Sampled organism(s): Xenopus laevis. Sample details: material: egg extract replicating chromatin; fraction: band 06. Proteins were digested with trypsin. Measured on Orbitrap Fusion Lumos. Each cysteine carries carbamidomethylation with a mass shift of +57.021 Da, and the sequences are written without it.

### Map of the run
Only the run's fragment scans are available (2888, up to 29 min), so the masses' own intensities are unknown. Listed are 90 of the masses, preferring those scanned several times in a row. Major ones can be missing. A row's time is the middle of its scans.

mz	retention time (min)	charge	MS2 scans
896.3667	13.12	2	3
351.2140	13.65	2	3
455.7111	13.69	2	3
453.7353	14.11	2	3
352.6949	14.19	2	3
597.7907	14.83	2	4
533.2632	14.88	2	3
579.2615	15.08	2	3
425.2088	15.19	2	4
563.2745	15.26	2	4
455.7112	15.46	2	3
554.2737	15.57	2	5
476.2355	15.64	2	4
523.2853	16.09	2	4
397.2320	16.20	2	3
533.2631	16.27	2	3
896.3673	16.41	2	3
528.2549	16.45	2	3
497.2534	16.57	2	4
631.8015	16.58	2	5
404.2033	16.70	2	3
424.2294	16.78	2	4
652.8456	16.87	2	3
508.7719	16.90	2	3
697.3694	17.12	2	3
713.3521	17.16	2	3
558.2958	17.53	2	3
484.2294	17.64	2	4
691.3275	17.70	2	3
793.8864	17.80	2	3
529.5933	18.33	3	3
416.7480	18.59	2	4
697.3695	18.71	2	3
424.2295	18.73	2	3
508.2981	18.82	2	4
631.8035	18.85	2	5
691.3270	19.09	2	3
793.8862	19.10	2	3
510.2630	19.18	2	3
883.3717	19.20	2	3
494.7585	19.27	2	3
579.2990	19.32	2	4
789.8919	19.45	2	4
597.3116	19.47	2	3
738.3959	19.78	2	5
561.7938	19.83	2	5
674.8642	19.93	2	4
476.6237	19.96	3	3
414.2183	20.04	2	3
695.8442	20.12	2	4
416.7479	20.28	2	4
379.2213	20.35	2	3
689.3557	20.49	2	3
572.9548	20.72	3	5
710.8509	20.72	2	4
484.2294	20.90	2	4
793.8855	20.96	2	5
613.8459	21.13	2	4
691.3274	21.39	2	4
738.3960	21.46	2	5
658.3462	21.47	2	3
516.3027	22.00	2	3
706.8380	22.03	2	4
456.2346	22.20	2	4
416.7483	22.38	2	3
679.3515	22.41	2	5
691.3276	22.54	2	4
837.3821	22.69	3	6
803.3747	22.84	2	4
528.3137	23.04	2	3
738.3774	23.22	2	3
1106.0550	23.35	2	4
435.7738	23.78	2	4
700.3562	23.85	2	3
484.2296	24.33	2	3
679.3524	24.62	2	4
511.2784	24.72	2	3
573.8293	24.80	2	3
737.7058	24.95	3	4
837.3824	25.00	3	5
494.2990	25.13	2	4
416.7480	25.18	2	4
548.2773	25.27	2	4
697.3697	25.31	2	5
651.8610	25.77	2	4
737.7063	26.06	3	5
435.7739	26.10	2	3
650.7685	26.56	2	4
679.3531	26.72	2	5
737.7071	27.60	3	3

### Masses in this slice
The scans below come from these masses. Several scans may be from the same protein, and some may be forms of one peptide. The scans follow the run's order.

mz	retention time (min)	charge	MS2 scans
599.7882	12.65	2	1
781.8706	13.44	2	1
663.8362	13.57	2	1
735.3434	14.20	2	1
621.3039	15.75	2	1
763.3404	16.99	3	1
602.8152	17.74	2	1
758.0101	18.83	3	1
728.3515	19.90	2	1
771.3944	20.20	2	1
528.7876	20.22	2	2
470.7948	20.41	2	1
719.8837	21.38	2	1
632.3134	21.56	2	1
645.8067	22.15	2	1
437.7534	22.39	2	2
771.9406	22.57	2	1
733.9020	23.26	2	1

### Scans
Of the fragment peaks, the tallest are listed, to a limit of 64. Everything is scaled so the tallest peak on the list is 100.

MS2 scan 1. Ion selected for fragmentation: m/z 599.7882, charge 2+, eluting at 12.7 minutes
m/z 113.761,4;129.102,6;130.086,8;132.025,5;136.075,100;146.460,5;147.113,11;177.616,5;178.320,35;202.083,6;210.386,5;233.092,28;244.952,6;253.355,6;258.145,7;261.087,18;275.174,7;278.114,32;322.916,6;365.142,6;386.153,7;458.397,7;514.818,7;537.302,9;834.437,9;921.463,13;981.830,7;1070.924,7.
Fragment ions:
147.113	y1 +K
275.174	y2 +Q
834.437	y8
921.463	y9 +S
278.114	b2 +YN
365.142	b3 +S
129.102	y1-H2O
130.086	y1-NH3
258.145	y2-NH3
261.087	b2-NH3
202.083	int(NS)
136.075	imm(Y)
Best candidate: YNSSTNGSLQK [highly likely, 90%]
Source protein: ETAA1, ATR kinase activator L homeolog (etaa1.L, Q6DFK4)

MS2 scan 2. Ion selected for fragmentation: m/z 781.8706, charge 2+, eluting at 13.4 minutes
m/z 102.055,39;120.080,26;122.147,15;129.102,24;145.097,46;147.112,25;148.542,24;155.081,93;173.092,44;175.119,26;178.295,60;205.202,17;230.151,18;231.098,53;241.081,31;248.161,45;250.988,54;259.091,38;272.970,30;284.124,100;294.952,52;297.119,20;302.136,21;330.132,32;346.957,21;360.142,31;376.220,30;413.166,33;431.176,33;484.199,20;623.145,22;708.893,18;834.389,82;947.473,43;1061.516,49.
Fragment ions:
147.112	y1 +K
248.161	y2 +T
376.220	y3 +Q
834.389	y7
947.473	y8 +L
1061.516	y9 +N
173.092	b2 +AT
302.136	b3 +E
431.176	b4 +E
129.102	y1-H2O
230.151	y2-H2O
155.081	b2-H2O
284.124	b3-H2O
413.166	b4-H2O
484.199	b5-H2O
145.097	a2
231.098	int(TE)
241.081	int(EE-H2O)
259.091	int(EE)
330.132	int(EEA)
360.142	int(TEE)
102.055	imm(E)
Best candidate: ATEEANLSNEQQTK [almost certain, 99%]
Source protein: Centromere protein T L homeolog (cenpt.L, B1H1T8)

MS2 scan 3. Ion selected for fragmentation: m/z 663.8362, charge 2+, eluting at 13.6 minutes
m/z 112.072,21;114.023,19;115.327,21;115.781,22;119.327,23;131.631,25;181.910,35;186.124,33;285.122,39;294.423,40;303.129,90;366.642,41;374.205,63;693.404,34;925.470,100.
Fragment ions:
925.470	y9
303.129	b3 +TSN
186.124	y2-H2O
285.122	b3-H2O
Best candidate: TSNVPVDSHSVGK [about even, 60%]
Source protein: ETAA1, ATR kinase activator L homeolog (etaa1.L, Q6DFK4), if the peptide is right

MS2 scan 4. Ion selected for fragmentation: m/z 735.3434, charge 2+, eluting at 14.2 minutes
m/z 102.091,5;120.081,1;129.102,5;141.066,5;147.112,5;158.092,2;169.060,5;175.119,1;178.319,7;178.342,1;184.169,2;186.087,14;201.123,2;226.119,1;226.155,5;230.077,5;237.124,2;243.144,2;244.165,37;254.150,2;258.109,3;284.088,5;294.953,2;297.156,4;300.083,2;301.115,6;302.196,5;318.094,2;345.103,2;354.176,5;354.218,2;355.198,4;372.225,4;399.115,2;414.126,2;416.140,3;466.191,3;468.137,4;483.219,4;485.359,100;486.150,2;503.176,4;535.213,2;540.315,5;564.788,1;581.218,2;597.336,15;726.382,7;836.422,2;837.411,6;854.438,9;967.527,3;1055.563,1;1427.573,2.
Fragment ions:
147.112	y1 +K
244.165	y2 +P
372.225	y3 +Q
540.315	y5 +PA
597.336	y6 +G
726.382	y7 +E
854.438	y8 +Q
967.527	y9 +I
186.087	b2 +AN
301.115	b3 +D
416.140	b4 +D
503.176	b5 +S
129.102	y1-H2O
226.155	y2-H2O
355.198	y3-NH3
836.422	y8-H2O
837.411	y8-NH3
169.060	b2-NH3
284.088	b3-NH3
399.115	b4-NH3
486.150	b5-NH3
158.092	a2
201.123	int(SI)
226.119	int(QP)
230.077	int(ND)
258.109	int(QE)
297.156	int(PAQ)
300.083	int(DDS-H2O)
318.094	int(DDS)
345.103	int(NDD)
354.176	int(GPAQ)
Best candidate: ANDDSIQEGPAQPK [almost certain, 99%]
Source protein: Inner centromere protein B (incenp-b, Q32N93)

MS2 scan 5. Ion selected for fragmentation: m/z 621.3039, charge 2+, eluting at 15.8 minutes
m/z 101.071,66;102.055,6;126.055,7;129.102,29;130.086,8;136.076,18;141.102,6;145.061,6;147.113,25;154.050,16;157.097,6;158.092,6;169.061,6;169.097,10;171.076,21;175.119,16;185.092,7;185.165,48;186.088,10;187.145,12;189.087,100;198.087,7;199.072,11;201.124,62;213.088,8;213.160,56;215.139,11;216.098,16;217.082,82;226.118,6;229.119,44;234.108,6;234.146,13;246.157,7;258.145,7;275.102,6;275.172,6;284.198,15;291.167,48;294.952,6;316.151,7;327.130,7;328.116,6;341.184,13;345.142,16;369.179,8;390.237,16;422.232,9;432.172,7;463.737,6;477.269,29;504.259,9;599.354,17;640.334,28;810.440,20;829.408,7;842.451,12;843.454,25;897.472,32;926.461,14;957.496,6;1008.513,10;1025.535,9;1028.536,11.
Fragment ions:
147.113	y1 +K
234.146	y2 +S
291.167	y3 +G
390.237	y4 +V
477.269	y5 +S
640.334	y6 +Y
810.440	y8 +GL
897.472	y9 +S
1025.535	y10 +Q
217.082	b2 +SE
345.142	b3 +Q
432.172	b4 +S
129.102	y1-H2O
130.086	y1-NH3
1008.513	y10-NH3
504.259	y10-H2O^2+
199.072	b2-H2O
327.130	b3-H2O
328.116	b3-NH3
189.087	a2
145.061	int(SG)
157.097	int(VG)
198.087	int(QS-H2O)
216.098	int(QS)
258.145	int(SGL)
101.071	imm(Q)
102.055	imm(E)
136.076	imm(Y)
Best candidate: SEQSGLYSVGSK [almost certain, 99%]
Source protein: ETAA1, ATR kinase activator L homeolog (etaa1.L, Q6DFK4)

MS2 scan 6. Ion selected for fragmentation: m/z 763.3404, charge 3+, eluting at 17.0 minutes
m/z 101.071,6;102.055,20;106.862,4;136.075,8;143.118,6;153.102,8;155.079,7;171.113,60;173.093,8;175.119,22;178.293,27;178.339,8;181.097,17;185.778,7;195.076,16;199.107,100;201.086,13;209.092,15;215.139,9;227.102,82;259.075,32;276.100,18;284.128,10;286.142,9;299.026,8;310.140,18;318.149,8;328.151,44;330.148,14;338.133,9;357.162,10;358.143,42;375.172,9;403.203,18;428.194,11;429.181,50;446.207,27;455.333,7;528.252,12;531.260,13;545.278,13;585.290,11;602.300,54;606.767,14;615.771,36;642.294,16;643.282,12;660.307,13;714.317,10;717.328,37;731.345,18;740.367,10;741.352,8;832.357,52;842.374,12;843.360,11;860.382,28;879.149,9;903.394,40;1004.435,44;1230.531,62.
Fragment ions:
175.119	y1 +R
403.203	y3 +NN
531.260	y4 +Q
602.300	y5 +A
717.328	y6 +D
832.357	y7 +D
903.394	y8 +A
1004.435	y9 +T
1230.531	y11 +PE
615.771	y11^2+
276.100	b2 +QM[+15.9949]
375.172	b3 +V
446.207	b4 +A
545.278	b5 +V
660.307	b6 +D
731.345	b7 +A
860.382	b8 +E
606.767	y11-H2O^2+
259.075	b2-NH3
357.162	b3-H2O
358.143	b3-NH3
428.194	b4-H2O
429.181	b4-NH3
528.252	b5-NH3
642.294	b6-H2O
643.282	b6-NH3
714.317	b7-NH3
842.374	b8-H2O
843.360	b8-NH3
101.071	a1
143.118	int(VA-CO)
171.113	int(VA)
173.093	int(TA)
181.097	int(PT-H2O)
199.107	int(PT)
201.086	int(AE)
209.092	int(EP-H2O)
227.102	int(EP)
286.142	int(AVD)
310.140	int(EPT-H2O)
318.149	int(M[+15.9949]VA)
328.151	int(EPT)
102.055	imm(E)
Best candidate: QM[+15.9949]VAVDAEPTPETADDAQNNR [almost certain, 99%]
Source protein: Inner centromere protein B (incenp-b, Q32N93)

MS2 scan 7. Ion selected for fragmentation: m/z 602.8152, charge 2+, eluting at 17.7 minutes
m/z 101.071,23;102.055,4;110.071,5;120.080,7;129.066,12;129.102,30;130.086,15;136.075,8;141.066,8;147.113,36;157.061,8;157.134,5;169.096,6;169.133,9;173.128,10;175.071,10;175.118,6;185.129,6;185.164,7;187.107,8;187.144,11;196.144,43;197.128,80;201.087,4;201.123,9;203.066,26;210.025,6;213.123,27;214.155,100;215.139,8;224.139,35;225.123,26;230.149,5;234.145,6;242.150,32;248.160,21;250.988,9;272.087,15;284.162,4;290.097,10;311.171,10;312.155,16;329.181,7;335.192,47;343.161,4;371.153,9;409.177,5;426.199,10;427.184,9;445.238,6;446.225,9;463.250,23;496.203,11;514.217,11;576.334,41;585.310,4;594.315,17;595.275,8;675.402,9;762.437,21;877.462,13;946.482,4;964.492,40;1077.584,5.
Fragment ions: no ion series assigned
Best candidate: unknown

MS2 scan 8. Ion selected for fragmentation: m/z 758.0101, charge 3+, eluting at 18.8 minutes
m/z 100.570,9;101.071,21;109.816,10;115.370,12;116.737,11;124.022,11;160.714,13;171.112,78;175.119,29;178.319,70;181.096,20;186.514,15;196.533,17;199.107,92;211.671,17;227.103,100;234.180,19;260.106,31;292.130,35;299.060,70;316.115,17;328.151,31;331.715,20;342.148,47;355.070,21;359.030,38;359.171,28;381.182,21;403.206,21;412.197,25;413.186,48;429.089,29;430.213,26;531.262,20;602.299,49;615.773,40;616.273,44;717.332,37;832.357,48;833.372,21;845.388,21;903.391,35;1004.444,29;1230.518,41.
Compared with scan 6, this peptide measures about 15.99 Da lighter. The peaks in common include that scan's y4, y5, y6, y7, y8, y9, y11 and y11^2+. Moved by the same mass: that scan's b2 to 260.106, b3 to 359.171, b4 to 430.213.
Fragment ions:
175.119	y1 +R
403.206	y3 +NN
531.262	y4 +Q
602.299	y5 +A
717.332	y6 +D
832.357	y7 +D
903.391	y8 +A
1004.444	y9 +T
1230.518	y11 +PE
615.773	y11^2+
260.106	b2 +QM
359.171	b3 +V
430.213	b4 +A
342.148	b3-NH3
412.197	b4-H2O
413.186	b4-NH3
101.071	a1
171.112	int(VA)
181.096	int(PT-H2O)
199.107	int(PT)
227.103	int(EP)
316.115	int(DAE)
328.151	int(EPT)
616.273	y11^2+ 13C
Best candidate: QMVAVDAEPTPETADDAQNNR [almost certain, 99%]
Source protein: Inner centromere protein B (incenp-b, Q32N93)

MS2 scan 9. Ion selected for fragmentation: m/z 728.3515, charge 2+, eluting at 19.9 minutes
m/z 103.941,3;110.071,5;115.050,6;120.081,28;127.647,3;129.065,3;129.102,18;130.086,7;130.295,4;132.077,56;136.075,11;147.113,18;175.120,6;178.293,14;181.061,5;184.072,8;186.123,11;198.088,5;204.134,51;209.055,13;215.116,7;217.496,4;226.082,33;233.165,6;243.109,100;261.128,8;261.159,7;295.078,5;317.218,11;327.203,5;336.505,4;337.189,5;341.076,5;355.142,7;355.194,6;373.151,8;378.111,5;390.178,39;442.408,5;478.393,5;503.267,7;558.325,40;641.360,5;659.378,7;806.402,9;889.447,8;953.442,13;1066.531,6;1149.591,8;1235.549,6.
Fragment ions:
147.113	y1 +K
204.134	y2 +G
317.218	y3 +I
558.325	y6 +PGS
659.378	y7 +T
806.402	y8 +M[+15.9949]
953.442	y9 +M[+15.9949]
1066.531	y10 +L
243.109	b2 +NQ
390.178	b3 +F
129.102	y1-H2O
130.086	y1-NH3
186.123	y2-H2O
641.360	y7-H2O
889.447	y9-CH4SO
1149.591	y11-CH4SO
226.082	b2-NH3
373.151	b3-NH3
1235.549	b11-NH3
215.116	a2
233.165	int(FL-CO)
261.128	int(LM[+15.9949])
261.159	int(FL)
295.078	int(M[+15.9949]M[+15.9949])
120.081	imm(F)
Best candidate: NQFLM[+15.9949]M[+15.9949]TPGSIGK [almost certain, 99%]
Source protein: Inner centromere protein B (incenp-b, Q32N93)

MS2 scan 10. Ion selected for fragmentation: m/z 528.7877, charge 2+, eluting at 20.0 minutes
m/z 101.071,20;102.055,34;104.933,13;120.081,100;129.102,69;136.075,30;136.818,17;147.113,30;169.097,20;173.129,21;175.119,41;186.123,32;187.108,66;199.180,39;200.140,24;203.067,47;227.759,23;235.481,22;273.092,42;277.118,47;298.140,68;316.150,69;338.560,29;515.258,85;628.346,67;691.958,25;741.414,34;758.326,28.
Fragment ions:
175.119	y1 +R
515.258	y4 +PQD
628.346	y5 +L
741.414	y6 +I
203.067	b2 +DS
316.150	b3 +L
298.140	b3-H2O
101.071	imm(Q)
Best candidate: DSLILPQDR [almost certain, 99%]
Source protein: Inner nuclear membrane protein Man1 (lemd3.S, A0A8J1MNV7)

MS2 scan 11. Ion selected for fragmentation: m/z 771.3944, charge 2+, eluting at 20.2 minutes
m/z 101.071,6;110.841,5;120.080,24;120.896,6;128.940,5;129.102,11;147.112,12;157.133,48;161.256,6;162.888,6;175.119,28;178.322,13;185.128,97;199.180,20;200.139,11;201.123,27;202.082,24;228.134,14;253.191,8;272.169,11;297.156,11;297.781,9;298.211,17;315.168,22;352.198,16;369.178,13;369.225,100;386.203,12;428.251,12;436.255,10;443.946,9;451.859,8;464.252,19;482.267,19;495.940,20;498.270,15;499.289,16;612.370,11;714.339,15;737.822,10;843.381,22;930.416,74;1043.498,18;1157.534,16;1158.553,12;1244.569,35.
Fragment ions:
175.119	y1 +R
272.169	y2 +P
369.225	y3 +P
498.270	y4 +E
714.339	y6 +SE
843.381	y7 +E
930.416	y8 +S
1043.498	y9 +L
1157.534	y10 +N
1244.569	y11 +S
185.128	b2 +IA
298.211	b3 +I
499.289	b5 +SN
612.370	b6 +L
352.198	y3-NH3
157.133	a2
200.139	int(NL-CO)
201.123	int(IS)
202.082	int(SN)
228.134	int(NL)
297.156	int(ISN-H2O)
315.168	int(ISN)
386.203	int(AISN)
428.251	int(ISNL)
Best candidate: IAISNLSESEEPPR [almost certain, 99%]
Source protein: Inner centromere protein B (incenp-b, Q32N93)

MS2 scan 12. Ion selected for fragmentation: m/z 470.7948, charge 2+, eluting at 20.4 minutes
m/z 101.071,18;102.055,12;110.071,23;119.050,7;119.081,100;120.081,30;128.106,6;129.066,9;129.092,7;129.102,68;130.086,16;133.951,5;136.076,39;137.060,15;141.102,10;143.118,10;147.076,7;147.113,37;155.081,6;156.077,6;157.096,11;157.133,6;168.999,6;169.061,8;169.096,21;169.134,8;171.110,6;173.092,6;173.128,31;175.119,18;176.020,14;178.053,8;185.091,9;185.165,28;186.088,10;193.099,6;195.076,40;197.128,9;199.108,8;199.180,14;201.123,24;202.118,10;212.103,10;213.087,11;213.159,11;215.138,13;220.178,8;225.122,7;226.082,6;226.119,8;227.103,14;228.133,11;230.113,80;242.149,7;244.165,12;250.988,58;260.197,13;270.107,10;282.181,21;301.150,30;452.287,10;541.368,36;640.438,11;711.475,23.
Fragment ions:
147.113	y1 +K
260.197	y2 +L
541.368	y5 +PAL
640.438	y6 +V
711.475	y7 +A
230.113	b2 +TQ
301.150	b3 +A
129.102	y1-H2O
130.086	y1-NH3
212.103	b2-H2O
213.087	b2-NH3
202.118	a2
282.181	int(PAL)
101.071	imm(Q)
Best candidate: TQAVPALLK [almost certain, 99%]
Source protein: a variant or close relative of Host cell factor 1 (hcfc1.S, Q640G9)

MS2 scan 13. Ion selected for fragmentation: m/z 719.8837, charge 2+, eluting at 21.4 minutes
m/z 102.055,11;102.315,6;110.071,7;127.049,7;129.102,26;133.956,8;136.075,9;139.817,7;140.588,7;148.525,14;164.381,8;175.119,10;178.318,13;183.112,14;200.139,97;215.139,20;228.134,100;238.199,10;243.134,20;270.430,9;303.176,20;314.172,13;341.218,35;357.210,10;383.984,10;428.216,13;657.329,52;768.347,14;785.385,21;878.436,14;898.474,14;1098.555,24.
Fragment ions:
175.119	y1 +R
303.176	y2 +Q
657.329	y5 +PQE
785.385	y6 +Q
898.474	y7 +I
1098.555	y9 +EA
228.134	b2 +NL
341.218	b3 +I
200.139	a2
215.139	int(IE-CO)
243.134	int(IE)
314.172	int(IEA)
102.055	imm(E)
Best candidate: NLIEAIQPQEQR [almost certain, 99%]
Source protein: ETAA1, ATR kinase activator L homeolog (etaa1.L, Q6DFK4)

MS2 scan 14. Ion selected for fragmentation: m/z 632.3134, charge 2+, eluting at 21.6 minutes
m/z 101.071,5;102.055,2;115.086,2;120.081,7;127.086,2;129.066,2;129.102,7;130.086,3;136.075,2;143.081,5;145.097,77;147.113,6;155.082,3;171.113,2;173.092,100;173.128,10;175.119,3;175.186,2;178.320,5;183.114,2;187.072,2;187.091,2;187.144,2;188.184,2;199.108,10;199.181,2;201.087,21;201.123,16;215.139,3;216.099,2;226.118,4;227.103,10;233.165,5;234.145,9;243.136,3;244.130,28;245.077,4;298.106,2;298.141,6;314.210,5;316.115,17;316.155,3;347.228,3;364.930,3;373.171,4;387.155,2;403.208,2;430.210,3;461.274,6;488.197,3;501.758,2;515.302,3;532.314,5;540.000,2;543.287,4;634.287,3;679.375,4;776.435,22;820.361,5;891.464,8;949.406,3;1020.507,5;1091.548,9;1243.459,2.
Fragment ions:
147.113	y1 +K
234.145	y2 +S
347.228	y3 +L
461.274	y4 +N
532.314	y5 +A
679.375	y6 +F
776.435	y7 +P
891.464	y8 +D
1020.507	y9 +E
1091.548	y10 +A
173.092	b2 +TA
244.130	b3 +A
373.171	b4 +E
488.197	b5 +D
129.102	y1-H2O
130.086	y1-NH3
501.758	y9-H2O^2+
155.082	b2-H2O
226.118	b3-H2O
145.097	a2
115.086	int(AA-CO)
143.081	int(AA)
173.128	int(LS-CO)
183.114	int(LS-H2O)
201.087	int(AE)
201.123	int(LS)
245.077	int(ED)
298.106	int(AED-H2O)
316.115	int(AED)
387.155	int(AAED)
430.210	int(PFAN)
102.055	imm(E)
120.081	imm(F)
Best candidate: TAAEDPFANLSK [almost certain, 99%]
Source protein: ATP-binding cassette sub-family F member 1 (abcf1.L, Q66J73)

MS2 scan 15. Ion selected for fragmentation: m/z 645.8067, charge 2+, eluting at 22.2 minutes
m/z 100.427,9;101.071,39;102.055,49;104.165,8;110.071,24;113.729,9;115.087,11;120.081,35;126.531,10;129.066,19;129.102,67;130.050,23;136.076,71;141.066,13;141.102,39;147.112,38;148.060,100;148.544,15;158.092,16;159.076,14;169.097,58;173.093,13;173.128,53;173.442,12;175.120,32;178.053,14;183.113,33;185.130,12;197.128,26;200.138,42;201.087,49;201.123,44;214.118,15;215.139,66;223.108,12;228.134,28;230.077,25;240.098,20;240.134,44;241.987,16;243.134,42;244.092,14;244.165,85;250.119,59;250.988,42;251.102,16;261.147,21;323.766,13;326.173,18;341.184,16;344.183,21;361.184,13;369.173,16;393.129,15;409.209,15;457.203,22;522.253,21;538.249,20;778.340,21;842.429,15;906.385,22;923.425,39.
Fragment ions: no ion series assigned
Best candidate: no peptide assigned

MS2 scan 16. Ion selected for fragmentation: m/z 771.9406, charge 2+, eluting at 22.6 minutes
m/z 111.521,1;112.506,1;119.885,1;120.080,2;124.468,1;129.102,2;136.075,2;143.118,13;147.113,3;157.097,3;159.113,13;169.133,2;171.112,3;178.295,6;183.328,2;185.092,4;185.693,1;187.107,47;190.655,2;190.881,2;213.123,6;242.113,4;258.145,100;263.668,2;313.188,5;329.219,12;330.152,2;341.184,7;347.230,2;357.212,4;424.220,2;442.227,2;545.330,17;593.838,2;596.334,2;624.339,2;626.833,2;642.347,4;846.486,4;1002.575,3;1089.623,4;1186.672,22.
Fragment ions:
147.113	y1 +K
347.230	y3 +TV
545.330	y5 +PT
846.486	y8 +TSL
1002.575	y10 +GV
1089.623	y11 +S
1186.672	y12 +P
593.838	y12^2+
187.107	b2 +SV
258.145	b3 +A
357.212	b4 +V
129.102	y1-H2O
329.219	y3-H2O
159.113	a2
143.118	int(VA-CO)
157.097	int(GV)
171.112	int(VA)
185.092	int(PS)
242.113	int(PSG)
341.184	int(VPSG)
442.227	int(PSGVT)
Best candidate: SVAVPSGVTSLPTTVK [almost certain, 99%]
Source protein: Host cell factor 1 (hcfc1.S, Q640G9)

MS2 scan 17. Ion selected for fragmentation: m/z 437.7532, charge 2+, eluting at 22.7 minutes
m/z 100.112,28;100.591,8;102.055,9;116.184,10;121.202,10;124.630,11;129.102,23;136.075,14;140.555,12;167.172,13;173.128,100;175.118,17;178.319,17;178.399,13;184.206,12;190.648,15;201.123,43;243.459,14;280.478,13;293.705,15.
Fragment ions: no ion series assigned
Best candidate: no peptide assigned

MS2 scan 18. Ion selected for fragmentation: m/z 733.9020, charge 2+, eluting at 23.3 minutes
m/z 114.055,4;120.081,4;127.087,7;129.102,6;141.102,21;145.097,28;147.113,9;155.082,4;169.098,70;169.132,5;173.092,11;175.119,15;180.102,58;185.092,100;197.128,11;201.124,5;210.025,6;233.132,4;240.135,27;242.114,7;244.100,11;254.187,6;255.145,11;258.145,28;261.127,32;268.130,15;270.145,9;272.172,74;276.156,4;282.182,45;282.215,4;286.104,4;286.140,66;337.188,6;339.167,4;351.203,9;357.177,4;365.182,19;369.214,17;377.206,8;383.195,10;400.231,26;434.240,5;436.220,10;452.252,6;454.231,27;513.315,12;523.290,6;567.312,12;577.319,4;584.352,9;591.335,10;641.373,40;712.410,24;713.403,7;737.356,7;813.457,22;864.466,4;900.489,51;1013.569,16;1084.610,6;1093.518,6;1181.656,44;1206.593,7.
Fragment ions:
175.119	y1 +R
272.172	y2 +P
400.231	y3 +Q
513.315	y4 +L
584.352	y5 +A
641.373	y6 +G
712.410	y7 +A
813.457	y8 +T
900.489	y9 +S
1013.569	y10 +L
1084.610	y11 +A
1181.656	y12 +P
591.335	y12^2+
114.055	b1 +[+42.0106]-A
185.092	b2 +A
286.140	b3 +T
383.195	b4 +P
454.231	b5 +A
567.312	b6 +L
255.145	y2-NH3
268.130	b3-H2O
365.182	b4-H2O
436.220	b5-H2O
258.145	a3
141.102	int(PA-CO)
145.097	int(AT-CO)
155.082	int(AT-H2O)
169.098	int(PA)
173.092	int(AT)
201.124	int(LS)
270.145	int(ATP)
282.182	int(PAL)
369.214	int(PALS)
Best candidate: [+42.0106]-AATPALSTAGALQPR [almost certain, 99%]
Source protein: Host cell factor 1 (hcfc1.S, Q640G9)

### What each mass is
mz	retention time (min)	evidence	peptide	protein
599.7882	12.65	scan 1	YNSSTNGSLQK	etaa1.L
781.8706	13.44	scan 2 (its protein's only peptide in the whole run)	ATEEANLSNEQQTK	cenpt.L (rests on one peptide)
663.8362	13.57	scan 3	TSNVPVDSHSVGK (uncertain)	etaa1.L, if the peptide is right
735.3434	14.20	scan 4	ANDDSIQEGPAQPK	incenp-b
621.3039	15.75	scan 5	SEQSGLYSVGSK	etaa1.L
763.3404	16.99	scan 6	QM[+15.9949]VAVDAEPTPETADDAQNNR	incenp-b
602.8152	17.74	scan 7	unassigned	-
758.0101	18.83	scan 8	QMVAVDAEPTPETADDAQNNR	incenp-b
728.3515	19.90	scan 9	NQFLM[+15.9949]M[+15.9949]TPGSIGK	incenp-b
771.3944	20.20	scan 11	IAISNLSESEEPPR	incenp-b
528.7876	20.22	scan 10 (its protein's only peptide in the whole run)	DSLILPQDR	lemd3.S (rests on one peptide)
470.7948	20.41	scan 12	TQAVPALLK	a variant or close relative of hcfc1.S
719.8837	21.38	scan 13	NLIEAIQPQEQR	etaa1.L
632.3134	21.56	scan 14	TAAEDPFANLSK	abcf1.L
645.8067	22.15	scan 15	unassigned	-
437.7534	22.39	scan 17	unassigned	-
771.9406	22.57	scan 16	SVAVPSGVTSLPTTVK	hcfc1.S
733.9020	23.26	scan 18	[+42.0106]-AATPALSTAGALQPR	hcfc1.S

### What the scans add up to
- Scans 1, 5 and 13: 3 peptides of ETAA1, ATR kinase activator L homeolog (etaa1.L, Q6DFK4). These scans cover residues 155-166, 374-385 and 623-633 of its 820 residues. Scan 3 may belong here too.
- Scans 4, 6, 8, 9 and 11: 4 peptides of Inner centromere protein B (incenp-b, Q32N93). These scans cover residues 108-121, 387-400, 405-425 and 481-493 of its 892 residues.
- Scans 12, 16 and 18: 3 peptides of Host cell factor 1 (hcfc1.S, Q640G9) or of its close relatives.